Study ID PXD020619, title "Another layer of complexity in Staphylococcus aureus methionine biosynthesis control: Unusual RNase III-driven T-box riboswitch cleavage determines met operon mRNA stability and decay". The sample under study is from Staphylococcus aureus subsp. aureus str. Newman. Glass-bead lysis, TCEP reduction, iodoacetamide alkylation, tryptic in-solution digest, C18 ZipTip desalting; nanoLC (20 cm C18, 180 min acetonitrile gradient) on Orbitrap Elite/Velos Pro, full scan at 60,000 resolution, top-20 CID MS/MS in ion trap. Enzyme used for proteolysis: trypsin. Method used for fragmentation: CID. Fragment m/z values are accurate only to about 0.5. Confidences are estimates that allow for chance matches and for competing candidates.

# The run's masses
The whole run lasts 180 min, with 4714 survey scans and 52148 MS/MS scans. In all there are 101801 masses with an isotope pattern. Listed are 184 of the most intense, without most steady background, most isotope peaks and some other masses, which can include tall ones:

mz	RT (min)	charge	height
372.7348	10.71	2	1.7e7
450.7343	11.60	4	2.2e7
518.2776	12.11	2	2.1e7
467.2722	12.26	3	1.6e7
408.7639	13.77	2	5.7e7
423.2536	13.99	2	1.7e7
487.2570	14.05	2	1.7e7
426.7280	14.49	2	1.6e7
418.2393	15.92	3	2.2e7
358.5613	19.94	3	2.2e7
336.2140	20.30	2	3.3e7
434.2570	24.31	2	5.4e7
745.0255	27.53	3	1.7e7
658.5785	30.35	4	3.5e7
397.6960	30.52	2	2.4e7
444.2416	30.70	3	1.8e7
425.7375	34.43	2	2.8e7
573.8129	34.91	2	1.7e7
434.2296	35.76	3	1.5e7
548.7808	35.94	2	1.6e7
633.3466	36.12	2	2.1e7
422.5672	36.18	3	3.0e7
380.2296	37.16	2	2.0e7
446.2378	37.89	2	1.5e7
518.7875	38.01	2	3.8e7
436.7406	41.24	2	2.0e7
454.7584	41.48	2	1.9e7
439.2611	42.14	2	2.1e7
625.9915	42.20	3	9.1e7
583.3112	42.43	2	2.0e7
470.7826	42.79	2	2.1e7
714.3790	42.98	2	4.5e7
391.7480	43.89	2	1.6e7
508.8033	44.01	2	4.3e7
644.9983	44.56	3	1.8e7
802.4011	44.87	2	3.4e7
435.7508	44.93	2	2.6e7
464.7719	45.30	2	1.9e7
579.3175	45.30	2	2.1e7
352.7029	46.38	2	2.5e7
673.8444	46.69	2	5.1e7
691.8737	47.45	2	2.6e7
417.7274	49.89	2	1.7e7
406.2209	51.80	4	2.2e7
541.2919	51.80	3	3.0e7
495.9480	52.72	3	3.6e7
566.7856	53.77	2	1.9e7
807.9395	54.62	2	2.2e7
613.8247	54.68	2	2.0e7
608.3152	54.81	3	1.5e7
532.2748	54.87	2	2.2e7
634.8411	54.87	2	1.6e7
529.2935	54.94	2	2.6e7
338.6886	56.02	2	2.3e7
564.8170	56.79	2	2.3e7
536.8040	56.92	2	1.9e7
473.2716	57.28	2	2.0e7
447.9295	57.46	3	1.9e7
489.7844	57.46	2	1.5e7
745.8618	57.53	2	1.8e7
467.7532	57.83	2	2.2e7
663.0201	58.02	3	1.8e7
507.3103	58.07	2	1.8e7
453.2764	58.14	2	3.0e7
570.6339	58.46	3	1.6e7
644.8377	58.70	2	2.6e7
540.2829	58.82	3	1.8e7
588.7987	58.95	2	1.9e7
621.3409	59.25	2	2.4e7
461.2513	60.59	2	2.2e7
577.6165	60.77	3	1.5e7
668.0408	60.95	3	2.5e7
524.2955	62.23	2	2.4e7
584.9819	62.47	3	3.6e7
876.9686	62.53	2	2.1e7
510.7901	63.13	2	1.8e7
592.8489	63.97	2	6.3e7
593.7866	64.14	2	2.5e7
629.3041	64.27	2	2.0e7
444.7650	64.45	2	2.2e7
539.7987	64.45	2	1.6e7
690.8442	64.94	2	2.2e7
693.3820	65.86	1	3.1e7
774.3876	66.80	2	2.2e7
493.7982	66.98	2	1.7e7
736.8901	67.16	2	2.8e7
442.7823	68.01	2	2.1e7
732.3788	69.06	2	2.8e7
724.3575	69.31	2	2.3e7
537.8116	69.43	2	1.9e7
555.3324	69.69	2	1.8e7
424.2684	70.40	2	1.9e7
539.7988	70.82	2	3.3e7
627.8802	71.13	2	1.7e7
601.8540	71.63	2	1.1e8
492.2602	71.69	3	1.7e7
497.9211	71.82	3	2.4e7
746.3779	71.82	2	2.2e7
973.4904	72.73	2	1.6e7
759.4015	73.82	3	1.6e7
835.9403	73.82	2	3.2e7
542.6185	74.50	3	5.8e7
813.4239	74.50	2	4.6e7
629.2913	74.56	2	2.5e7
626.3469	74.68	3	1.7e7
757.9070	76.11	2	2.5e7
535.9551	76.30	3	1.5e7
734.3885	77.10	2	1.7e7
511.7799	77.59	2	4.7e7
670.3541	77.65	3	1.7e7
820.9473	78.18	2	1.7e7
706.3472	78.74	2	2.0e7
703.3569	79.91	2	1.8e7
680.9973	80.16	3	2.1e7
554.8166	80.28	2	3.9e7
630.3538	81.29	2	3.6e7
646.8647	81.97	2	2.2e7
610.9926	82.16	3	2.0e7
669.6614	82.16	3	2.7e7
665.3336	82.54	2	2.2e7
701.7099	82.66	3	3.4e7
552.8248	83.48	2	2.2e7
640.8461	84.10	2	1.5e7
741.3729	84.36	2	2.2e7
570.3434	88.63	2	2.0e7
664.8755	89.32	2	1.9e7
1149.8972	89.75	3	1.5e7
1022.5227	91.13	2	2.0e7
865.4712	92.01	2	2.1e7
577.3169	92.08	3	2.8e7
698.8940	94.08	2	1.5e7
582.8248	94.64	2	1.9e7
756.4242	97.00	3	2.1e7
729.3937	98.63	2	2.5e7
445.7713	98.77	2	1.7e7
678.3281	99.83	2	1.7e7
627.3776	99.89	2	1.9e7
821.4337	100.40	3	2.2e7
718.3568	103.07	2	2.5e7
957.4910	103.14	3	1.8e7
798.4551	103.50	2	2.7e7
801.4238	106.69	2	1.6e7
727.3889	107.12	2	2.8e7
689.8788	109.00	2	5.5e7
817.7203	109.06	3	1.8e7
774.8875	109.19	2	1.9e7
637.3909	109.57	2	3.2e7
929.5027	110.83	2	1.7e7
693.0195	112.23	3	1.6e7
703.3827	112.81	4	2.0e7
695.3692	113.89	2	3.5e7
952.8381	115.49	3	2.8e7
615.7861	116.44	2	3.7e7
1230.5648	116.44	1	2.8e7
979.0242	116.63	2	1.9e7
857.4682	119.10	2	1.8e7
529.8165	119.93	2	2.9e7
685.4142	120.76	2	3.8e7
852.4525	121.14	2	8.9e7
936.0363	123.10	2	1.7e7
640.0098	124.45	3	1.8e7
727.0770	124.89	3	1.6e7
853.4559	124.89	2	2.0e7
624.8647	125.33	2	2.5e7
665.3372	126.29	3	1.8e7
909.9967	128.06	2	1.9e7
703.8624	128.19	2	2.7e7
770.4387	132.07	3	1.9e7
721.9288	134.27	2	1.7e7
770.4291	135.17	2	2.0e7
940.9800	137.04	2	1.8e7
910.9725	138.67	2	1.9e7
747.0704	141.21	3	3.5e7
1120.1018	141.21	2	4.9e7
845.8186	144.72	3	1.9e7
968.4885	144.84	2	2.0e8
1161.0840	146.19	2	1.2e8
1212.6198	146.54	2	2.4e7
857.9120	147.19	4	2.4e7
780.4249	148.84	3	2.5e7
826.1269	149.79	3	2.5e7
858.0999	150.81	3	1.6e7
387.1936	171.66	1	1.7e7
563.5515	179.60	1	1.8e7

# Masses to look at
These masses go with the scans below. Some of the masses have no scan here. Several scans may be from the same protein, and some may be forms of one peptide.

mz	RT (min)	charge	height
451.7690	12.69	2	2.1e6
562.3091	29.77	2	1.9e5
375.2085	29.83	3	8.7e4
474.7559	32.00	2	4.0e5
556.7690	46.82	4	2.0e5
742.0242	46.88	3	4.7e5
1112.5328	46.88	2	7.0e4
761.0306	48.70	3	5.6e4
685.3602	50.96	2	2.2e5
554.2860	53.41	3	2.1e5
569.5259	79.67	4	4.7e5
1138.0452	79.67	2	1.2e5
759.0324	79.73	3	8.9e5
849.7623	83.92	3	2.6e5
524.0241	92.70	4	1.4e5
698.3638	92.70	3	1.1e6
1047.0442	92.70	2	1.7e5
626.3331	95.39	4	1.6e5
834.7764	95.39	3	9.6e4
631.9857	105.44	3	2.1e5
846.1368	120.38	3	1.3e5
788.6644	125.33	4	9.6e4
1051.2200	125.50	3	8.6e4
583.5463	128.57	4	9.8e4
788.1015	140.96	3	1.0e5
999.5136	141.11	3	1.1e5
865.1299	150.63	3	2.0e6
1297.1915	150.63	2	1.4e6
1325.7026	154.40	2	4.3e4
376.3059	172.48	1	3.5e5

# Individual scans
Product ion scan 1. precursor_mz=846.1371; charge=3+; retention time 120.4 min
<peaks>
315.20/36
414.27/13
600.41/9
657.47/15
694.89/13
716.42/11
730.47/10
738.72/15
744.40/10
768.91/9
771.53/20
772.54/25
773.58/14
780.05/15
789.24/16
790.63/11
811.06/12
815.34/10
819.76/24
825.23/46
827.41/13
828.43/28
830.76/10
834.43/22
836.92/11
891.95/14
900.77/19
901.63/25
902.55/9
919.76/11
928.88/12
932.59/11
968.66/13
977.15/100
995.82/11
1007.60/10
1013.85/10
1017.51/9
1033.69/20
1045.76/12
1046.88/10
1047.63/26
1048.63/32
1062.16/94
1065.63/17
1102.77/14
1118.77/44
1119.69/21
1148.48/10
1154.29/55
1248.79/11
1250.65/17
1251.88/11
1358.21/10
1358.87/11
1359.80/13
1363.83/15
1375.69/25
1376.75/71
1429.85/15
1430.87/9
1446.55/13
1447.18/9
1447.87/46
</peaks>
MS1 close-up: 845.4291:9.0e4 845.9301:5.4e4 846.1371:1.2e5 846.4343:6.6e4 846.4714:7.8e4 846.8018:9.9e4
First choice: [Carbamidomethyl]-ATAIGIPVVAHLGLTPQSVGVMGYK (prob. 40%)
From: 3-methyl-2-oxobutanoate hydroxymethyltransferase (panB, A6QK86), if the peptide is right
Identified fragments:
| m/z | ion |
|---|---|
| 1065.63 | y10 |
| 928.88 | y18^2 |
| 977.15 | y19^2 |
| 1033.69 | y20^2 |
| 1062.16 | y21^2 |
| 1118.77 | y22^2 |
| 1154.29 | y23^2 |
| 414.27 | b4 |
| 932.59 | b10-18 |
| 968.66 | y9 or y19-17^2 |

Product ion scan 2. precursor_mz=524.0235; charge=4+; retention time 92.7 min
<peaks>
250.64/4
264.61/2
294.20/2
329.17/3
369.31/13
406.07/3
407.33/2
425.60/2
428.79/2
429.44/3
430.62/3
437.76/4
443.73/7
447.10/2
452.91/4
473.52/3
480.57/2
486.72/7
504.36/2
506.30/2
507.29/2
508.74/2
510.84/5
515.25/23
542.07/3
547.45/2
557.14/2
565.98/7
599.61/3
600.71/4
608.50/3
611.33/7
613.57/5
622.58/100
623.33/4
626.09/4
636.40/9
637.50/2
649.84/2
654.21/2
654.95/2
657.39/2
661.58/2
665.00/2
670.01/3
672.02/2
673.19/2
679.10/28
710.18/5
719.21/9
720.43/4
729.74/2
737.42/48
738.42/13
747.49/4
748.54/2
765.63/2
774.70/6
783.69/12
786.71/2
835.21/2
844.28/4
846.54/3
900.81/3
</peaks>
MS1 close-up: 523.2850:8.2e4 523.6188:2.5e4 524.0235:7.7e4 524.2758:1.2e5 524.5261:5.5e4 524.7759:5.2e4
First choice: AKNDVEETKDIITDNLFK (prob. 99%)
From: Septation ring formation regulator EzrA (ezrA, A6QHQ1)
Identified fragments:
| m/z | ion |
|---|---|
| 294.20 | y2 |
| 636.40 | y5 |
| 737.42 | y6 |
| 369.31 | y6^2 |
| 719.21 | y12^2 |
| 783.69 | y13^2 |
| 622.58 | b11^2 |
| 679.10 | b12^2 |
| 637.50 | y5 13C |
| 738.42 | y6 13C |

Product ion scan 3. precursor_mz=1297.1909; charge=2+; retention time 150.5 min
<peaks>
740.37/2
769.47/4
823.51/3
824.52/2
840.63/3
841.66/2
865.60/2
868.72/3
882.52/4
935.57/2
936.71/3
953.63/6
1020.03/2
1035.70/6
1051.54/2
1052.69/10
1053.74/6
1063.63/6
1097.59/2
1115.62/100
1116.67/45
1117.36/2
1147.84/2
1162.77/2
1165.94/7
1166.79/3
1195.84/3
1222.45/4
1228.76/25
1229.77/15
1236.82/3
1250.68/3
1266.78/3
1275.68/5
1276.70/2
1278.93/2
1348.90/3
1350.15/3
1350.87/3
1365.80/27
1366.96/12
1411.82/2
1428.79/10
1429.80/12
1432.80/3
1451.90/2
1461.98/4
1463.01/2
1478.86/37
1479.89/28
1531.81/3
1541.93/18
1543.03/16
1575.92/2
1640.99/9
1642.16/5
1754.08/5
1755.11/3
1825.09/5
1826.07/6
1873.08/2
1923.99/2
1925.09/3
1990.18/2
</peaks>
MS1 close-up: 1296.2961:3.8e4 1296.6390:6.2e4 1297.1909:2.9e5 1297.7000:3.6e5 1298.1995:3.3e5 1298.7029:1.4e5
First choice: NVEQAGAVALVLEAIPNDLAEEISK (prob. 90%)
From: 3-methyl-2-oxobutanoate hydroxymethyltransferase (panB, A6QK86)
Identified fragments:
| m/z | ion |
|---|---|
| 1115.62 | y10 |
| 1228.76 | y11 |
| 1428.79 | y13 |
| 1541.93 | y14 |
| 1640.99 | y15 |
| 1754.08 | y16 |
| 1825.09 | y17 |
| 769.47 | b8 |
| 840.63 | b9 |
| 953.63 | b10 |
| 1052.69 | b11 |
| 1365.80 | b14 |
| 1478.86 | b15 |
| 1575.92 | b16 |
| 1097.59 | y10-18 |
| 1411.82 | y13-17 |
| 823.51 | b9-17 |
| 935.57 | b10-18 |
| 936.71 | b10-17 |
| 1035.70 | b11-17 |
| 1147.84 | b12-18 |
| 1348.90 | b14-17 |
| 1461.98 | b15-17 |
| 1266.78 | a13 |
| 1053.74 | b11 13C |
| 1116.67 | y10 13C |
| 1229.77 | y11 13C |
| 1366.96 | b14 13C |
| 1463.01 | b15-17 13C |
| 1479.89 | b15 13C |
| 1543.03 | y14 13C |
| 1642.16 | y15 13C |
| 1755.11 | y16 13C |
| 1826.07 | y17 13C |

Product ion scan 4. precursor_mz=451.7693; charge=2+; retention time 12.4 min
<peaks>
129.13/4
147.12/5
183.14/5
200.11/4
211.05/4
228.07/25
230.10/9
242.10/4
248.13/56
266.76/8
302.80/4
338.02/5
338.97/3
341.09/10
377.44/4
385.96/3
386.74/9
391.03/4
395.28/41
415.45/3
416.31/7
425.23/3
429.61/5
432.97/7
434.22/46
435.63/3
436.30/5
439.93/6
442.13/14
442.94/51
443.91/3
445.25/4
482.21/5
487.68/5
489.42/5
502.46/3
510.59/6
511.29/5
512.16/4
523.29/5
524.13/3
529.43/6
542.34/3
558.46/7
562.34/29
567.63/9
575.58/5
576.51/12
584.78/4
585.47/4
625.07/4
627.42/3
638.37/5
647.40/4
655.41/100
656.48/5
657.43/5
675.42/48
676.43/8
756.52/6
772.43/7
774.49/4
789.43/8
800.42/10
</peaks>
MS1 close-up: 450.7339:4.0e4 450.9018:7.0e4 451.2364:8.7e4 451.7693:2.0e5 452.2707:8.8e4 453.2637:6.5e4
First choice: LNLKGETK (prob. 99%)
From: Septation ring formation regulator EzrA (ezrA, A6QHQ1)
Identified fragments:
| m/z | ion |
|---|---|
| 147.12 | y1 |
| 248.13 | y2 |
| 434.22 | y4 |
| 562.34 | y5 |
| 675.42 | y6 |
| 789.43 | y7 |
| 395.28 | y7^2 |
| 228.07 | b2 |
| 341.09 | b3 |
| 655.41 | b6 |
| 756.52 | b7 |
| 129.13 | y1-18 |
| 230.10 | y2-18 |
| 772.43 | y7-17 |
| 211.05 | b2-17 |
| 638.37 | b6-17 |
| 200.11 | a2 |
| 627.42 | a6 |
| 442.94 | precursor-18^2 |
| 656.48 | b6 13C |
| 676.43 | y6 13C |

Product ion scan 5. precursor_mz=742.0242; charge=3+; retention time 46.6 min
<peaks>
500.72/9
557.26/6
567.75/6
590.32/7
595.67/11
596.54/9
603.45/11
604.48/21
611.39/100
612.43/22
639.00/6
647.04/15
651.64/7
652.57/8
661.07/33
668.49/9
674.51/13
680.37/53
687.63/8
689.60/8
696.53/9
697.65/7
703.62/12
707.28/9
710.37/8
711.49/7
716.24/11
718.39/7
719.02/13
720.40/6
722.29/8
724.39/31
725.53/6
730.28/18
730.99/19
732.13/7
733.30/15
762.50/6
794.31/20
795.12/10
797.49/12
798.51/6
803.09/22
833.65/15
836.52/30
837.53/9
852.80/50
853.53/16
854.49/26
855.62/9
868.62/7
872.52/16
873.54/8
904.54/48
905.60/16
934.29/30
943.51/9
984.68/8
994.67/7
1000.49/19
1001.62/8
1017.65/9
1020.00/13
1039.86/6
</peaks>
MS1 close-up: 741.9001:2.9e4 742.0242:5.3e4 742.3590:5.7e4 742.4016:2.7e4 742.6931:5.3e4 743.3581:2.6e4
First choice: ADGNYVQAHNHIAALNEQMK (prob. 99%)
From: Septation ring formation regulator EzrA (ezrA, A6QHQ1)
Identified fragments:
| m/z | ion |
|---|---|
| 762.50 | y6 |
| 904.54 | y8 |
| 1017.65 | y9 |
| 703.62 | y12^2 |
| 803.09 | y14^2 |
| 852.80 | y15^2 |
| 934.29 | y16^2 |
| 680.37 | y18^3 |
| 604.48 | b11^2 |
| 696.53 | b13^2 |
| 1000.49 | y9-17 |
| 661.07 | b12^2 or y17^3 |
| 905.60 | y8 13C |
| 1001.62 | y9-17 13C |

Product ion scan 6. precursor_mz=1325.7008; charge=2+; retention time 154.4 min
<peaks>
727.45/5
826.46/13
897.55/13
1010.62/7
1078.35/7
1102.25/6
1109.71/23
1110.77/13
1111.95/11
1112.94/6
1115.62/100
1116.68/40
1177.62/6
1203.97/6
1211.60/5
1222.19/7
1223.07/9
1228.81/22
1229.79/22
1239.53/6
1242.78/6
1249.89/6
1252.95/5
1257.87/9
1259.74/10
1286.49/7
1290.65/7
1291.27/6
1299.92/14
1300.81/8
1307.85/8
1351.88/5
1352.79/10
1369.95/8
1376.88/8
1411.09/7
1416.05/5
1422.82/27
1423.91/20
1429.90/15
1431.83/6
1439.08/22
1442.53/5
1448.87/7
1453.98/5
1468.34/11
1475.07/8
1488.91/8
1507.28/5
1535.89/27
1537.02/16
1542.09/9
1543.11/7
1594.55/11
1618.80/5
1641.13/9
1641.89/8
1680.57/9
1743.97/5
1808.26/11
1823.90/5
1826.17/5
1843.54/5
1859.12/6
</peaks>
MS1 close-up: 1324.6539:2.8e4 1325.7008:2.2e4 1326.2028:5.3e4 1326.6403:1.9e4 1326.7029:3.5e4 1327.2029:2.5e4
First choice: [Carbamidomethyl]-NVEQAGAVALVLEAIPNDLAEEISK (prob. 40%)
From: 3-methyl-2-oxobutanoate hydroxymethyltransferase (panB, A6QK86), if the peptide is right
Identified fragments:
| m/z | ion |
|---|---|
| 1115.62 | y10 |
| 1228.81 | y11 |
| 1299.92 | y12 |
| 1542.09 | y14 |
| 1641.13 | y15 |
| 727.45 | b7 |
| 826.46 | b8 |
| 897.55 | b9 |
| 1010.62 | b10 |
| 1109.71 | b11 |
| 1351.88 | b13 |
| 1422.82 | b14 |
| 1535.89 | b15 |
| 1110.77 | b11 13C |
| 1116.68 | y10 13C |
| 1300.81 | y12 13C |
| 1423.91 | b14 13C |
| 1537.02 | b15 13C |
| 1543.11 | y14 13C |

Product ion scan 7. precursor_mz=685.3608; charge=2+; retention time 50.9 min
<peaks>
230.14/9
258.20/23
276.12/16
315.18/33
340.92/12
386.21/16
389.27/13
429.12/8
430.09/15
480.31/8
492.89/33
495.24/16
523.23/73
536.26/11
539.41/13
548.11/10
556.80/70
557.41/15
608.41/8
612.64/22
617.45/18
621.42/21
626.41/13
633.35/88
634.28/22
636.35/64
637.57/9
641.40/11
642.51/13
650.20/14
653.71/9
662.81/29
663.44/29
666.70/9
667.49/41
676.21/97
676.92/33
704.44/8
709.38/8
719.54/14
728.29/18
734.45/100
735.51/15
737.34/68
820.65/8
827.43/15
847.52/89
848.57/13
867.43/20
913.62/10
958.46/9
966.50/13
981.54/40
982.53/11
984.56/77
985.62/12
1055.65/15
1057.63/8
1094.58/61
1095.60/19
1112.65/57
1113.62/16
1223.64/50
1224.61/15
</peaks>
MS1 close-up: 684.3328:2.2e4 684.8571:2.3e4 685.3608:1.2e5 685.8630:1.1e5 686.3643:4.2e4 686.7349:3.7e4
First choice: [Carbamidomethyl]-AEGAHITPFIEK (prob. 75%)
From: 3-methyl-2-oxobutanoate hydroxymethyltransferase (panB, A6QK86), if the peptide is right
Identified fragments:
| m/z | ion |
|---|---|
| 276.12 | y2 |
| 389.27 | y3 |
| 536.26 | y4 |
| 633.35 | y5 |
| 734.45 | y6 |
| 847.52 | y7 |
| 984.56 | y8 |
| 492.89 | y8^2 |
| 1055.65 | y9 |
| 1112.65 | y10 |
| 556.80 | y10^2 |
| 621.42 | y11^2 |
| 315.18 | b3 |
| 386.21 | b4 |
| 523.23 | b5 |
| 636.35 | b6 |
| 737.34 | b7 |
| 981.54 | b9 |
| 1094.58 | b10 |
| 1223.64 | b11 |
| 230.14 | a2 |
| 495.24 | a5 |
| 608.41 | a6 |
| 709.38 | a7 |
| 258.20 | b2 or y2-18 |
| 676.21 | precursor-18^2 |
| 634.28 | y5 13C |
| 735.51 | y6 13C |
| 848.57 | y7 13C |
| 982.53 | b9 13C |
| 985.62 | y8 13C |
| 1113.62 | y10 13C |

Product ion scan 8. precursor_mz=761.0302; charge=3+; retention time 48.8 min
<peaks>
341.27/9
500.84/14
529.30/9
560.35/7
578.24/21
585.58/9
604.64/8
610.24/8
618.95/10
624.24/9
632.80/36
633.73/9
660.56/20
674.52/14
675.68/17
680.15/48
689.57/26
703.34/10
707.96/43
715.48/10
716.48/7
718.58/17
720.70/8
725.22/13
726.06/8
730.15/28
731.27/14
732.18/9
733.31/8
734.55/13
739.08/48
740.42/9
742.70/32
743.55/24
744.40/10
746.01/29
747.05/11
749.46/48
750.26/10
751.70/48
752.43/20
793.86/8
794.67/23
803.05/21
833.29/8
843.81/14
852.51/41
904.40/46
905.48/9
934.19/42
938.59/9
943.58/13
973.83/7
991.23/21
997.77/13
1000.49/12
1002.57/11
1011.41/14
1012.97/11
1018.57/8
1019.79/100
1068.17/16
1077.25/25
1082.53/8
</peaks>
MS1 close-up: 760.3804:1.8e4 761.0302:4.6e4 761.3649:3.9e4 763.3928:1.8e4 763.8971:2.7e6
Against scan 5, this peptide measures about 57.02 Da heavier. Recurring here: that scan's y8, y12^2, y14^2, y15^2, y16^2 and y18^3. Moved by the same mass, divided by the ion's charge: that scan's b11^2 to 632.80, b13^2 to 725.22.
First choice: [Carbamidomethyl]-ADGNYVQAHNHIAALNEQMK (prob. 65%) / AD[Carbamidomethyl]GNYVQAHNHIAALNEQMK (prob. 15%)
From: Septation ring formation regulator EzrA (ezrA, A6QHQ1), if the peptide is right
Identified fragments, assuming the first:
| m/z | ion |
|---|---|
| 833.29 | y7 |
| 904.40 | y8 |
| 703.34 | y12^2 |
| 739.08 | y13^2 |
| 803.05 | y14^2 |
| 852.51 | y15^2 |
| 934.19 | y16^2 |
| 991.23 | y17^2 |
| 1019.79 | y18^2 |
| 680.15 | y18^3 |
| 1077.25 | y19^2 |
| 718.58 | y19^3 |
| 578.24 | b5 |
| 632.80 | b11^2 |
| 689.57 | b12^2 |
| 725.22 | b13^2 |
| 938.59 | b17^2 |
| 1002.57 | b18^2 |
| 1000.49 | y9-17 |
| 793.86 | y14-18^2 |
| 560.35 | b5-18 |
| 1068.17 | b19^2 or y19-18^2 |
| 905.48 | y8 13C |

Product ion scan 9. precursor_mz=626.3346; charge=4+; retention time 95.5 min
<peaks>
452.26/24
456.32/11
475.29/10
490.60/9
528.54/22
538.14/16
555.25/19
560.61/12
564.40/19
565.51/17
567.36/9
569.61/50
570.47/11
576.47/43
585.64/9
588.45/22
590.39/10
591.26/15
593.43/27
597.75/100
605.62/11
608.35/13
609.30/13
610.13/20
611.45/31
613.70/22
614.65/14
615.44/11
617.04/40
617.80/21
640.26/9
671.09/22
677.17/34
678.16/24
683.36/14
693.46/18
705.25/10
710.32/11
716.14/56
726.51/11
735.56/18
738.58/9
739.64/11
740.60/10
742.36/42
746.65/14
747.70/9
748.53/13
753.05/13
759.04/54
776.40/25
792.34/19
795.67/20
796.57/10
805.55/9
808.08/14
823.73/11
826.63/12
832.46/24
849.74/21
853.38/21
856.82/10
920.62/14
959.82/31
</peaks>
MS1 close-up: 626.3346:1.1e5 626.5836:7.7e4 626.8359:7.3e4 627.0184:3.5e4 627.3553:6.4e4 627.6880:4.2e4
First choice: DLKVEGYDLDHVKVDSTLQSLK (prob. 99%)
From: Septation ring formation regulator EzrA (ezrA, A6QHQ1)
Identified fragments:
| m/z | ion |
|---|---|
| 475.29 | y4 |
| 588.45 | y5 |
| 776.40 | y7 |
| 735.56 | y13^2 |
| 849.74 | y15^2 |
| 959.82 | y17^2 |
| 716.14 | y19^3 |
| 759.04 | y20^3 |
| 456.32 | b4 |
| 805.55 | b7 |
| 576.47 | b15^3 |

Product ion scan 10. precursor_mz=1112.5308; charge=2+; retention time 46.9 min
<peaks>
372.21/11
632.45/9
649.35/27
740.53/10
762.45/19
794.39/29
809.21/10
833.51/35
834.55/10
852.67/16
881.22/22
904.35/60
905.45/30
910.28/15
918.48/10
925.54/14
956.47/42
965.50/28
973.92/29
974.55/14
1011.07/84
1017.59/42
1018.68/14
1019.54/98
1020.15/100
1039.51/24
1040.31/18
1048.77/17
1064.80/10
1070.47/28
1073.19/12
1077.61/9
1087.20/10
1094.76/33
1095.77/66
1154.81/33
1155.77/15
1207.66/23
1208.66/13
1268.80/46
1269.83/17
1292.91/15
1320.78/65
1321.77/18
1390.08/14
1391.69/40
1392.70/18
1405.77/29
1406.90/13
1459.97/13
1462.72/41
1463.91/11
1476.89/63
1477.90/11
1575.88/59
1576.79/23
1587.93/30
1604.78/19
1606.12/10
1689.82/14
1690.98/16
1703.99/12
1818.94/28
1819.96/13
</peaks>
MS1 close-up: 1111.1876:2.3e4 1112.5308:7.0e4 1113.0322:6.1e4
Same neutral mass as scan 5, in a different charge state and at about the same time. Shared peaks include that scan's y6, y8, y9 and y15^2.
First choice: ADGNYVQAHNHIAALNEQMK (prob. 99%)
From: Septation ring formation regulator EzrA (ezrA, A6QHQ1)
Identified fragments:
| m/z | ion |
|---|---|
| 649.35 | y5 |
| 762.45 | y6 |
| 833.51 | y7 |
| 904.35 | y8 |
| 1017.59 | y9 |
| 1154.81 | y10 |
| 1268.80 | y11 |
| 1405.77 | y12 |
| 1476.89 | y13 |
| 1604.78 | y14 |
| 1703.99 | y15 |
| 852.67 | y15^2 |
| 1019.54 | y18^2 |
| 956.47 | b9 |
| 1070.47 | b10 |
| 1207.66 | b11 |
| 1320.78 | b12 |
| 1391.69 | b13 |
| 1462.72 | b14 |
| 1575.88 | b15 |
| 1689.82 | b16 |
| 1818.94 | b17 |
| 1039.51 | b19^2 |
| 834.55 | y7 13C |
| 905.45 | y8 13C |
| 1018.68 | y9 13C |
| 1155.77 | y10 13C |
| 1208.66 | b11 13C |
| 1269.83 | y11 13C |
| 1321.77 | b12 13C |
| 1392.70 | b13 13C |
| 1406.90 | y12 13C |
| 1463.91 | b14 13C |
| 1477.90 | y13 13C |
| 1576.79 | b15 13C |
| 1690.98 | b16 13C |
| 1819.96 | b17 13C |

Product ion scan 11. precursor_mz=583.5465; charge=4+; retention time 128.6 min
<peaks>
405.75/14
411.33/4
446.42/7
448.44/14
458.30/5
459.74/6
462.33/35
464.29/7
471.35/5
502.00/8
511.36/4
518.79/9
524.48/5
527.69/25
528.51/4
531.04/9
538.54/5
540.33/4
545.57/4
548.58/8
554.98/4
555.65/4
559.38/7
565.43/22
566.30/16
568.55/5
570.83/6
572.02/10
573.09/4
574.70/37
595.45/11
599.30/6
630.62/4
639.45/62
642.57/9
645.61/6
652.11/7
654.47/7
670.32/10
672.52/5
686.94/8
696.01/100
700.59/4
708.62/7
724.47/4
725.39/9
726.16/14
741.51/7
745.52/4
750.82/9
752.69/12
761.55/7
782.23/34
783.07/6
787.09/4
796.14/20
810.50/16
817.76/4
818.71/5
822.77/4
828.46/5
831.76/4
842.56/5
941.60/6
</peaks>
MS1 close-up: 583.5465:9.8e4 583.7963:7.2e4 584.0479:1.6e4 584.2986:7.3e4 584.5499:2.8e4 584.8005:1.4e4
First choice: HQFGEAASLLETEIEKFEPR (prob. 99%)
From: Septation ring formation regulator EzrA (ezrA, A6QHQ1)
Identified fragments:
| m/z | ion |
|---|---|
| 574.70 | y9^2 |
| 639.45 | y10^2 |
| 696.01 | y11^2 |
| 752.69 | y12^2 |
| 796.14 | y13^2 |
| 599.30 | b5 |
| 670.32 | b6 |
| 941.60 | b9 |
| 527.69 | b10^2 |
| 595.45 | b16^3 |
| 810.50 | b8-18 |
| 518.79 | b10-18^2 |

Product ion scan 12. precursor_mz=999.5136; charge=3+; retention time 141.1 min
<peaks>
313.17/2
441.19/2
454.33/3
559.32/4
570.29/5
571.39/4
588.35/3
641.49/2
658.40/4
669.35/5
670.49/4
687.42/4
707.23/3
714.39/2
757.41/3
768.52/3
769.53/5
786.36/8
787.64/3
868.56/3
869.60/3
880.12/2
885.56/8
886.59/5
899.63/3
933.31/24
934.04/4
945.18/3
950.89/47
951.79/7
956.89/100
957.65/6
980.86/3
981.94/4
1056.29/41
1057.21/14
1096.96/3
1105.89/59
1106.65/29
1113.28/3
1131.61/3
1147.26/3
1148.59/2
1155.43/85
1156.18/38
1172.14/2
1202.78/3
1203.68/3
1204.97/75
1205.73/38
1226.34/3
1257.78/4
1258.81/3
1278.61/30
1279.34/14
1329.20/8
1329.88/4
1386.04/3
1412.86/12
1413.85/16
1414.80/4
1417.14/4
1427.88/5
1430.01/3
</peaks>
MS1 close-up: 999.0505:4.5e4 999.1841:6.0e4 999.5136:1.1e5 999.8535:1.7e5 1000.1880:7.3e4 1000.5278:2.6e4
First choice: GAPNTFVVVDMPIGAVGISMTQDLN[Deamidated]HALK (prob. 40%) / GAPNTFVVVDMPIGAVGISMTQ[Deamidated]DLNHALK (prob. 20%)
From: 3-methyl-2-oxobutanoate hydroxymethyltransferase (panB, A6QK86), if the peptide is right
Identified fragments, assuming the first:
| m/z | ion |
|---|---|
| 933.31 | y18^2 |
| 1056.29 | y20^2 |
| 1105.89 | y21^2 |
| 1155.43 | y22^2 |
| 1204.97 | y23^2 |
| 1278.61 | y24^2 |
| 1329.20 | y25^2 |
| 956.89 | y27^3 |
| 441.19 | b5 |
| 588.35 | b6 |
| 687.42 | b7 |
| 786.36 | b8 |
| 885.56 | b9 |
| 1131.61 | b11 |
| 570.29 | b6-18 |
| 669.35 | b7-18 |
| 886.59 | b9 13C |

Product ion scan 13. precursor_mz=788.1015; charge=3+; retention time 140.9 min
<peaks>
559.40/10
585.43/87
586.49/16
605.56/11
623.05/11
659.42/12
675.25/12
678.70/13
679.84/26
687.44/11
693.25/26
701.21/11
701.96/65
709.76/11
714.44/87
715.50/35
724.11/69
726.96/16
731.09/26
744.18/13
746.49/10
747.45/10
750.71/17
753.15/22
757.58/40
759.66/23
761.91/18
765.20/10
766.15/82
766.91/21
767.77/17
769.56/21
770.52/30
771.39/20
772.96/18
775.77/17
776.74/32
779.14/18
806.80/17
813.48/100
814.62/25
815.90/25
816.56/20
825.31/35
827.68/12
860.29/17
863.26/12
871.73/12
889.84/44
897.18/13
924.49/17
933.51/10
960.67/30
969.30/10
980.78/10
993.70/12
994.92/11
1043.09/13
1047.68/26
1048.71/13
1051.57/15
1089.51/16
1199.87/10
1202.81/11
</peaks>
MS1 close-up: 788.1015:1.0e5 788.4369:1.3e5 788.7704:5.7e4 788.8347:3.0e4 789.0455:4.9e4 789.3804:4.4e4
First choice: VDSTLQSLKTELSFVEPLISR (prob. 99%)
From: Septation ring formation regulator EzrA (ezrA, A6QHQ1)
Identified fragments:
| m/z | ion |
|---|---|
| 585.43 | y5 |
| 714.44 | y6 |
| 813.48 | y7 |
| 960.67 | y8 |
| 1047.68 | y9 |
| 860.29 | y15^2 |
| 980.78 | y17^2 |
| 701.96 | b13^2 |
| 825.31 | b15^2 |
| 889.84 | b16^2 |
| 586.49 | y5 13C |
| 715.50 | y6 13C |
| 814.62 | y7 13C |
| 1048.71 | y9 13C |

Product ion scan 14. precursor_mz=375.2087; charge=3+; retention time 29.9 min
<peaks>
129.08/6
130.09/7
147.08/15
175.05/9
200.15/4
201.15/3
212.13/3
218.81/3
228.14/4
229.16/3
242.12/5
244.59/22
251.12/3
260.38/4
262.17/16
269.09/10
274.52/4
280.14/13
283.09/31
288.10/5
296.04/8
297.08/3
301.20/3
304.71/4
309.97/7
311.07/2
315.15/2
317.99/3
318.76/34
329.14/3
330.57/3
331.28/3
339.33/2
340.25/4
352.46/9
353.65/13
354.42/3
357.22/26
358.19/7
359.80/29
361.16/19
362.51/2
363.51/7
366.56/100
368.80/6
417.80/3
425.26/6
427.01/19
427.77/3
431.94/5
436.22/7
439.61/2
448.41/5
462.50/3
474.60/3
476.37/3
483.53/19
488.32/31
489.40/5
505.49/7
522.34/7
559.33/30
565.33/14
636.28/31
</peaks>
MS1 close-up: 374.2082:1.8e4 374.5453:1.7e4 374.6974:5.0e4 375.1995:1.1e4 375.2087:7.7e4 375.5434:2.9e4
First choice: IHNAEALLDK (prob. 99%)
From: Septation ring formation regulator EzrA (ezrA, A6QHQ1)
Identified fragments:
| m/z | ion |
|---|---|
| 147.08 | y1 |
| 262.17 | y2 |
| 488.32 | y4 |
| 244.59 | y4^2 |
| 559.33 | y5 |
| 280.14 | y5^2 |
| 251.12 | b2 |
| 436.22 | b4 |
| 565.33 | b5 |
| 283.09 | b5^2 |
| 636.28 | b6 |
| 318.76 | b6^2 |
| 357.22 | y3-18 |

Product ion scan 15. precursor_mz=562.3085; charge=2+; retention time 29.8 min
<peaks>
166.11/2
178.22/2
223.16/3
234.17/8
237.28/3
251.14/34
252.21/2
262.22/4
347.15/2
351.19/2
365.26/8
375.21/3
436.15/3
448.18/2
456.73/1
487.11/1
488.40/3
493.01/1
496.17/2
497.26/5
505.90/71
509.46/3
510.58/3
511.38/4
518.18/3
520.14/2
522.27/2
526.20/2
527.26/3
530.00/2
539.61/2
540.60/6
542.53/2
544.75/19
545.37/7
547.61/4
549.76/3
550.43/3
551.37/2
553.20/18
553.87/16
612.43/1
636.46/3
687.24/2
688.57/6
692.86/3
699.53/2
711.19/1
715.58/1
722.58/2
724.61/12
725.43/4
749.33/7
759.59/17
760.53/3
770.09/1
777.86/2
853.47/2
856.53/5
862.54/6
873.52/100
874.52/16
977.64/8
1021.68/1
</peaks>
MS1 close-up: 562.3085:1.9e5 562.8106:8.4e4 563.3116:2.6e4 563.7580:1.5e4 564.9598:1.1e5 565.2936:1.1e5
The same neutral mass as scan 14, at another charge and at about the same time. The peaks in common include scan 14's b2, b4, b6, y2 and y4.
First choice: IHNAEALLDK (prob. 99%)
From: Septation ring formation regulator EzrA (ezrA, A6QHQ1)
Identified fragments:
| m/z | ion |
|---|---|
| 262.22 | y2 |
| 375.21 | y3 |
| 488.40 | y4 |
| 688.57 | y6 |
| 759.59 | y7 |
| 873.52 | y8 |
| 505.90 | y9^2 |
| 251.14 | b2 |
| 365.26 | b3 |
| 436.15 | b4 |
| 636.46 | b6 |
| 749.33 | b7 |
| 862.54 | b8 |
| 977.64 | b9 |
| 856.53 | y8-17 |
| 234.17 | b2-17 |
| 223.16 | a2 |
| 553.20 | precursor-18^2 |
| 760.53 | y7 13C |
| 874.52 | y8 13C |

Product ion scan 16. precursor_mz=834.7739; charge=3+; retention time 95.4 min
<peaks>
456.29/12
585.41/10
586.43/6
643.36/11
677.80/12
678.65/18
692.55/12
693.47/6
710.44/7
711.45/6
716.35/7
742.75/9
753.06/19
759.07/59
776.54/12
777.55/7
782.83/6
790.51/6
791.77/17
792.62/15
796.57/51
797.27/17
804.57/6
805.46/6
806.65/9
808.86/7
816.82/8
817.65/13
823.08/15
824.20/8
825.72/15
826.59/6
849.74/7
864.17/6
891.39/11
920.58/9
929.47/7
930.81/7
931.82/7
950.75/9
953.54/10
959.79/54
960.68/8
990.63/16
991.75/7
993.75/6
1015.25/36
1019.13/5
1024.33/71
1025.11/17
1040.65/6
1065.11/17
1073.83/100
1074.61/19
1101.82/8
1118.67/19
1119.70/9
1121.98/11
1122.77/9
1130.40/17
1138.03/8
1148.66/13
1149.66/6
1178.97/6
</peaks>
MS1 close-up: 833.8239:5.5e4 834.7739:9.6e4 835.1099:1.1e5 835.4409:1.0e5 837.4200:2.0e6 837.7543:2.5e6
The same neutral mass as scan 9, at another charge and at about the same time. Recurring here: scan 9's b4, y7, y15^2, y17^2 and y20^3.
First choice: DLKVEGYDLDHVKVDSTLQSLK (prob. 99%)
From: Septation ring formation regulator EzrA (ezrA, A6QHQ1)
Identified fragments:
| m/z | ion |
|---|---|
| 776.54 | y7 |
| 990.63 | y9 |
| 1118.67 | y10 |
| 849.74 | y15^2 |
| 959.79 | y17^2 |
| 1024.33 | y18^2 |
| 1073.83 | y19^2 |
| 759.07 | y20^3 |
| 796.57 | y21^3 |
| 456.29 | b4 |
| 585.41 | b5 |
| 920.58 | b8 |
| 1148.66 | b10 |
| 643.36 | b11^2 |
| 806.65 | b14^2 |
| 864.17 | b15^2 |
| 950.75 | y17-18^2 |
| 777.55 | y7 13C |
| 991.75 | y9 13C |
| 1119.70 | y10 13C |
| 1149.66 | b10 13C |

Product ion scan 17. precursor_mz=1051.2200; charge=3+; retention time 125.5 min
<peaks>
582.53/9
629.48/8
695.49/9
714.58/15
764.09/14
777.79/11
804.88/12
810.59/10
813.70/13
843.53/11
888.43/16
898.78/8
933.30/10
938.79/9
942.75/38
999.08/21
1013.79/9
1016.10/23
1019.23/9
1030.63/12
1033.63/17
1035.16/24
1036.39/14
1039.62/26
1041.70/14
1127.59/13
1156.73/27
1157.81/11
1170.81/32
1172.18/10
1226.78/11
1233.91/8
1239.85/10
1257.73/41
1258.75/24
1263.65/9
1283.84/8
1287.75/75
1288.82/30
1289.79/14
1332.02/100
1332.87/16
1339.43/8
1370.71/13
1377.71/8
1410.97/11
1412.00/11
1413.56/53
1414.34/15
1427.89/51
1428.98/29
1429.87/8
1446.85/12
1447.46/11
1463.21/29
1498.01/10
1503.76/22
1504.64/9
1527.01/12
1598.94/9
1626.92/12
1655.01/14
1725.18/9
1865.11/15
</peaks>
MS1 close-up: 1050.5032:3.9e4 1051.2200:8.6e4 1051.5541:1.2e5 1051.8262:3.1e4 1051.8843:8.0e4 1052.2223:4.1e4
First choice: RGAPNTFVVVDMPIGAVGISMTQDLNHALK (prob. 99%)
From: 3-methyl-2-oxobutanoate hydroxymethyltransferase (panB, A6QK86)
Identified fragments:
| m/z | ion |
|---|---|
| 582.53 | y5 |
| 695.49 | y6 |
| 810.59 | y7 |
| 1039.62 | y9 |
| 1170.81 | y10 |
| 1257.73 | y11 |
| 629.48 | y11^2 |
| 1370.71 | y12 |
| 1427.89 | y13 |
| 714.58 | y13^2 |
| 1527.01 | y14 |
| 764.09 | y14^2 |
| 1655.01 | y16 |
| 1865.11 | y18 |
| 933.30 | y18^2 |
| 843.53 | b8 |
| 942.75 | b9 |
| 1041.70 | b10 |
| 1156.73 | b11 |
| 1287.75 | b12 |
| 1498.01 | b14 |
| 813.70 | b16^2 |
| 1446.85 | b28^2 |
| 1157.81 | b11 13C |
| 1258.75 | y11 13C |
| 1288.82 | b12 13C |
| 1428.98 | y13 13C |

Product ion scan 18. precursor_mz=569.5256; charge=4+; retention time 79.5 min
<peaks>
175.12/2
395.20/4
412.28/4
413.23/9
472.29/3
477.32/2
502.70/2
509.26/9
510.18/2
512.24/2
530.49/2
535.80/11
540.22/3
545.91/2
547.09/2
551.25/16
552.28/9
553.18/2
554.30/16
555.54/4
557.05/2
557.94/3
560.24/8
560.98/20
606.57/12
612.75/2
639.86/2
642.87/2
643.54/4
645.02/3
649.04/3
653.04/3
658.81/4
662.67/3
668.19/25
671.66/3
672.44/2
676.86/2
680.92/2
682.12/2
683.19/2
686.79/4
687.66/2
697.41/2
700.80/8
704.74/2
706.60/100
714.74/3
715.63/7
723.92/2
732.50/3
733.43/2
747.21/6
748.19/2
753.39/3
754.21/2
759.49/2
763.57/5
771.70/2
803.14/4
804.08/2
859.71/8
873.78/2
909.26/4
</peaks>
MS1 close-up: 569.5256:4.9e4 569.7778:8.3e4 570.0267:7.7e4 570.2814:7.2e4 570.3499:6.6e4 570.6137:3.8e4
First choice: GTDGQVLVYHDMLNYGVEHK (prob. 99%)
From: 3-methyl-2-oxobutanoate hydroxymethyltransferase (panB, A6QK86)
Identified fragments:
| m/z | ion |
|---|---|
| 413.23 | y3 |
| 732.50 | y6 |
| 606.57 | y15^3 |
| 668.19 | y17^3 |
| 658.81 | b12^2 |
| 395.20 | y3-18 |
| 551.25 | y5-18 |
| 540.22 | b6-18 |
| 535.80 | b10^2 or y13^3 |
| 706.60 | y18^3 or b13-18^2 |
| 733.43 | y6 13C |

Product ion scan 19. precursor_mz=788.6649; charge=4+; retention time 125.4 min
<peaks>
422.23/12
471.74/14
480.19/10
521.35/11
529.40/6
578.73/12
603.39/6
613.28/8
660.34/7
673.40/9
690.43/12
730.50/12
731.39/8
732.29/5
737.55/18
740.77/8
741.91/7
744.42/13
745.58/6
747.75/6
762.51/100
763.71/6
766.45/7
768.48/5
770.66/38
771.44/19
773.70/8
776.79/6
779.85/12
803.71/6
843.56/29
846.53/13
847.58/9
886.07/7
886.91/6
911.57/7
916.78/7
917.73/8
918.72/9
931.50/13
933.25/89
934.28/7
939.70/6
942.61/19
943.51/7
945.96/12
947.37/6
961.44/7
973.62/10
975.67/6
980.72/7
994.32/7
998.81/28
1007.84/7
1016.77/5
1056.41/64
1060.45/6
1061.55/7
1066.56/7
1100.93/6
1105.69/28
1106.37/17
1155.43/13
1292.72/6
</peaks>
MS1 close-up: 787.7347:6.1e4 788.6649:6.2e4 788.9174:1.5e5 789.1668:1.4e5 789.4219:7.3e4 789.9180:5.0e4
Same neutral mass as scan 17, at another charge and at about the same time. The peaks in common include that scan's b8, b9 and y18^2.
First choice: RGAPNTFVVVDMPIGAVGISMTQDLNHALK (prob. 90%)
From: 3-methyl-2-oxobutanoate hydroxymethyltransferase (panB, A6QK86)
Identified fragments:
| m/z | ion |
|---|---|
| 933.25 | y18^2 |
| 998.81 | y19^2 |
| 1056.41 | y20^2 |
| 1105.69 | y21^2 |
| 737.55 | y21^3 |
| 1155.43 | y22^2 |
| 770.66 | y22^3 |
| 744.42 | b7 |
| 843.56 | b8 |
| 422.23 | b8^2 |
| 942.61 | b9 |
| 471.74 | b9^2 |
| 521.35 | b10^2 |
| 745.58 | b7 13C |
| 943.51 | b9 13C |

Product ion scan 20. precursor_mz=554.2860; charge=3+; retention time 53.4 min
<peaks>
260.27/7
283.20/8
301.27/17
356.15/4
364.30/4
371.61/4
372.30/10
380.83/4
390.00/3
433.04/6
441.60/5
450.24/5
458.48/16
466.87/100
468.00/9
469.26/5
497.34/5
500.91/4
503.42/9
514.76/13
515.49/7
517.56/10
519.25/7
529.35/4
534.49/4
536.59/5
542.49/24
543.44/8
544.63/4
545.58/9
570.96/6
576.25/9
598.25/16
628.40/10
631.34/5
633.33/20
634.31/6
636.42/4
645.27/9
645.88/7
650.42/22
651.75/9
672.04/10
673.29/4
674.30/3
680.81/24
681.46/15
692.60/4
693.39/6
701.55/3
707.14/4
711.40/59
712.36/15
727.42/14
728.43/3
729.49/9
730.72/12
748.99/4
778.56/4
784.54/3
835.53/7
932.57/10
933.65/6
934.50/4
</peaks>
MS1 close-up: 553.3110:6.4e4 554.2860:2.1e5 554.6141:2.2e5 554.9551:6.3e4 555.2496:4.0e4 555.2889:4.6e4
First choice: ETQKELPGQFQDLK (prob. 90%)
From: Septation ring formation regulator EzrA (ezrA, A6QHQ1)
Identified fragments:
| m/z | ion |
|---|---|
| 260.27 | y2 |
| 503.42 | y4 |
| 650.42 | y5 |
| 778.56 | y6 |
| 835.53 | y7 |
| 932.57 | y8 |
| 466.87 | y8^2 |
| 651.75 | y11^2 |
| 729.49 | b6 |
| 633.33 | y5-17 |
| 598.25 | b5-18 |
| 711.40 | b6-18 |
| 634.31 | y5-17 13C |
| 712.36 | b6-18 13C |
| 933.65 | y8 13C |

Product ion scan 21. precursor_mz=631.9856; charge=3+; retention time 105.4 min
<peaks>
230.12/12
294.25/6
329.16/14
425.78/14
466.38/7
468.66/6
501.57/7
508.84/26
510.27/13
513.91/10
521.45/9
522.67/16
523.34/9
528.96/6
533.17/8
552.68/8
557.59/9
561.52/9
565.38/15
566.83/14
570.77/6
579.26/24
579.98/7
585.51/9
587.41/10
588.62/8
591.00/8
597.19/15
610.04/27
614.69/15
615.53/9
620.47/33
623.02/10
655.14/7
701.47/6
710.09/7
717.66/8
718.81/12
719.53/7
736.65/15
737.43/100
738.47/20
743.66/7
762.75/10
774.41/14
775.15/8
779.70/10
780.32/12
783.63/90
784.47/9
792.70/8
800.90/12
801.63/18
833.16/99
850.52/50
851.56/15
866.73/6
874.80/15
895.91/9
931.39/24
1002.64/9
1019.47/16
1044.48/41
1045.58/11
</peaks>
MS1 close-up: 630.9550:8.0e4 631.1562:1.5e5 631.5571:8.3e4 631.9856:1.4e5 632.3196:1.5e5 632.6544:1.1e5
Compared with scan 2, this peptide measures about 199.13 Da lighter. Recurring here: scan 2's y2, y6, y12^2 and y13^2. Moved by the same mass, divided by the ion's charge: scan 2's b12^2 to 579.26 (b10^2 here).
First choice: NDVEETKDIITDNLFK (prob. 99%)
From: Septation ring formation regulator EzrA (ezrA, A6QHQ1)
Identified fragments:
| m/z | ion |
|---|---|
| 294.25 | y2 |
| 521.45 | y4 |
| 737.43 | y6 |
| 850.52 | y7 |
| 425.78 | y7^2 |
| 718.81 | y12^2 |
| 783.63 | y13^2 |
| 833.16 | y14^2 |
| 230.12 | b2 |
| 329.16 | b3 |
| 931.39 | b8 |
| 466.38 | b8^2 |
| 1044.48 | b9 |
| 579.26 | b10^2 |
| 800.90 | b14^2 |
| 710.09 | y12-18^2 |
| 513.91 | b9-18^2 |
| 522.67 | b9^2 or y13^3 |
| 738.47 | y6 13C |
| 851.56 | y7 13C |
| 1045.58 | b9 13C |

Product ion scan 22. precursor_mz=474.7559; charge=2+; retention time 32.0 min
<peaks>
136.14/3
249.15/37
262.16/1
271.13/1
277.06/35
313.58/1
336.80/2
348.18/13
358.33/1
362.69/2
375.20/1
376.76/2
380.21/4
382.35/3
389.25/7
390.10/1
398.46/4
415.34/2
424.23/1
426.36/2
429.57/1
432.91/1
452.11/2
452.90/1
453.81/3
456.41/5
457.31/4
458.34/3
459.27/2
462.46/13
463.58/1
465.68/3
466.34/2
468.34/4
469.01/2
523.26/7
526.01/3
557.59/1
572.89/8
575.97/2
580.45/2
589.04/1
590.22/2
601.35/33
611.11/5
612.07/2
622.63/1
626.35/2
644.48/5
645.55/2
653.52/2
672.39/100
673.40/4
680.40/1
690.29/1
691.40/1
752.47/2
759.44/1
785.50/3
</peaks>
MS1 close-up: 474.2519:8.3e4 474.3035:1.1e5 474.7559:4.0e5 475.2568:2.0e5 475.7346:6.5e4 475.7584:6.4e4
First choice: YLAPVEEK (prob. 60%)
From: Septation ring formation regulator EzrA (ezrA, A6QHQ1), if the peptide is right
Identified fragments:
| m/z | ion |
|---|---|
| 601.35 | y5 |
| 672.39 | y6 |
| 785.50 | y7 |
| 277.06 | b2 |
| 348.18 | b3 |
| 673.40 | b6 |
| 249.15 | a2 |

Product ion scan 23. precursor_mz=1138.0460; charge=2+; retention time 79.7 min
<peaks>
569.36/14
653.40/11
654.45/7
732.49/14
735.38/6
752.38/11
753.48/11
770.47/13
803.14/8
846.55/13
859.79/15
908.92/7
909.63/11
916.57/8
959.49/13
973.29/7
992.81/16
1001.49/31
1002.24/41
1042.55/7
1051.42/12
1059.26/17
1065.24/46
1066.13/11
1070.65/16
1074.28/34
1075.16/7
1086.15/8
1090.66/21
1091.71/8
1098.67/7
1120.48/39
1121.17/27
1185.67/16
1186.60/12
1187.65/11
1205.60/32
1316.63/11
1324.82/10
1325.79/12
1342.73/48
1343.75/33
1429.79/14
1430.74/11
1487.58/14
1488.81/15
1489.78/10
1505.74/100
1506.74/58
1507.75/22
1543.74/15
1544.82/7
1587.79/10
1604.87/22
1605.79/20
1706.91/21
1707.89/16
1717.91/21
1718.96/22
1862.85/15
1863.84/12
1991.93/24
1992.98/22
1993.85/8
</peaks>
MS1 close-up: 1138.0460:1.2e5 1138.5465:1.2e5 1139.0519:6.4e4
First choice: GTDGQVLVYHDMLNYGVEHK (prob. 99%)
From: 3-methyl-2-oxobutanoate hydroxymethyltransferase (panB, A6QK86)
Identified fragments:
| m/z | ion |
|---|---|
| 569.36 | y5 |
| 732.49 | y6 |
| 846.55 | y7 |
| 959.49 | y8 |
| 1090.66 | y9 |
| 1205.60 | y10 |
| 1342.73 | y11 |
| 1505.74 | y12 |
| 1604.87 | y13 |
| 803.14 | y13^2 |
| 1717.91 | y14 |
| 859.79 | y14^2 |
| 908.92 | y15^2 |
| 973.29 | y16^2 |
| 1001.49 | y17^2 |
| 1059.26 | y18^2 |
| 770.47 | b8 |
| 1070.65 | b10 |
| 1185.67 | b11 |
| 1316.63 | b12 |
| 1429.79 | b13 |
| 1543.74 | b14 |
| 1706.91 | b15 |
| 1862.85 | b17 |
| 1991.93 | b18 |
| 1065.24 | b19^2 |
| 1325.79 | y11-17 |
| 1488.81 | y12-17 |
| 1587.79 | y13-17 |
| 653.40 | b7-18 |
| 752.38 | b8-18 |
| 753.48 | b8-17 |
| 916.57 | b9-17 |
| 1042.55 | a10 |
| 1091.71 | y9 13C |
| 1186.60 | b11 13C |
| 1343.75 | y11 13C |
| 1430.74 | b13 13C |
| 1489.78 | y12-17 13C |
| 1506.74 | y12 13C |
| 1544.82 | b14 13C |
| 1605.79 | y13 13C |
| 1707.89 | b15 13C |
| 1718.96 | y14 13C |
| 1863.84 | b17 13C |
| 1992.98 | b18 13C |

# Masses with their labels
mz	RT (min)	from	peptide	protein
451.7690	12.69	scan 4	LNLKGETK	ezrA
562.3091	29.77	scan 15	IHNAEALLDK	ezrA
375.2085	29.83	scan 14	IHNAEALLDK	ezrA
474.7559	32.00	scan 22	YLAPVEEK (uncertain)	ezrA, if the peptide is right
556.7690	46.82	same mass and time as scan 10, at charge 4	ADGNYVQAHNHIAALNEQMK	ezrA
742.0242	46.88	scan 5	ADGNYVQAHNHIAALNEQMK	ezrA
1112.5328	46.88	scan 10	ADGNYVQAHNHIAALNEQMK	ezrA
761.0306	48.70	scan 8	[Carbamidomethyl]-ADGNYVQAHNHIAALNEQMK (uncertain)	ezrA, if the peptide is right
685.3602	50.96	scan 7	[Carbamidomethyl]-AEGAHITPFIEK (uncertain)	panB, if the peptide is right
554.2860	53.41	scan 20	ETQKELPGQFQDLK	ezrA
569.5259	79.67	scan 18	GTDGQVLVYHDMLNYGVEHK	panB
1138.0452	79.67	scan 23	GTDGQVLVYHDMLNYGVEHK	panB
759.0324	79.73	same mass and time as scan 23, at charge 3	GTDGQVLVYHDMLNYGVEHK	panB
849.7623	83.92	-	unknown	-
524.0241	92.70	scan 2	AKNDVEETKDIITDNLFK	ezrA
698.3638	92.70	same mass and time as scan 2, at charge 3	AKNDVEETKDIITDNLFK	ezrA
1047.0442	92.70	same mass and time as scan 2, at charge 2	AKNDVEETKDIITDNLFK	ezrA
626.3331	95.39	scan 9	DLKVEGYDLDHVKVDSTLQSLK	ezrA
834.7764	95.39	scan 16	DLKVEGYDLDHVKVDSTLQSLK	ezrA
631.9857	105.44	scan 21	NDVEETKDIITDNLFK	ezrA
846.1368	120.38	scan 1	[Carbamidomethyl]-ATAIGIPVVAHLGLTPQSVGVMGYK (only a guess)	panB, if the peptide is right
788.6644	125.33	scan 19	RGAPNTFVVVDMPIGAVGISMTQDLNHALK	panB
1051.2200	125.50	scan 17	RGAPNTFVVVDMPIGAVGISMTQDLNHALK	panB
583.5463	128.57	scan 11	HQFGEAASLLETEIEKFEPR	ezrA
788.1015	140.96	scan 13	VDSTLQSLKTELSFVEPLISR	ezrA
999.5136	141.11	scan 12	GAPNTFVVVDMPIGAVGISMTQDLN[Deamidated]HALK (only a guess)	panB, if the peptide is right
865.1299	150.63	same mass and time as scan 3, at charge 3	NVEQAGAVALVLEAIPNDLAEEISK	panB
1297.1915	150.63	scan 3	NVEQAGAVALVLEAIPNDLAEEISK	panB
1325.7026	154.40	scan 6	[Carbamidomethyl]-NVEQAGAVALVLEAIPNDLAEEISK (only a guess)	panB, if the peptide is right
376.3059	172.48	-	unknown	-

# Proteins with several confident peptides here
- Scans 2, 4, 5, 9, 10, 11, 13, 14, 15, 16, 20 and 21: 9 peptides of Septation ring formation regulator EzrA (ezrA, A6QHQ1). These scans cover residues 56-63, 88-97, 161-180, 189-208, 223-236, 241-274 and 304-321 of its 564 residues. Scans 8 and 22 may belong here too.
- Scans 3, 17, 18, 19 and 23: 3 peptides of 3-methyl-2-oxobutanoate hydroxymethyltransferase (panB, A6QK86). These scans cover residues 72-101, 167-191 and 205-224 of its 272 residues. Scans 1, 6, 7 and 12 may belong here too.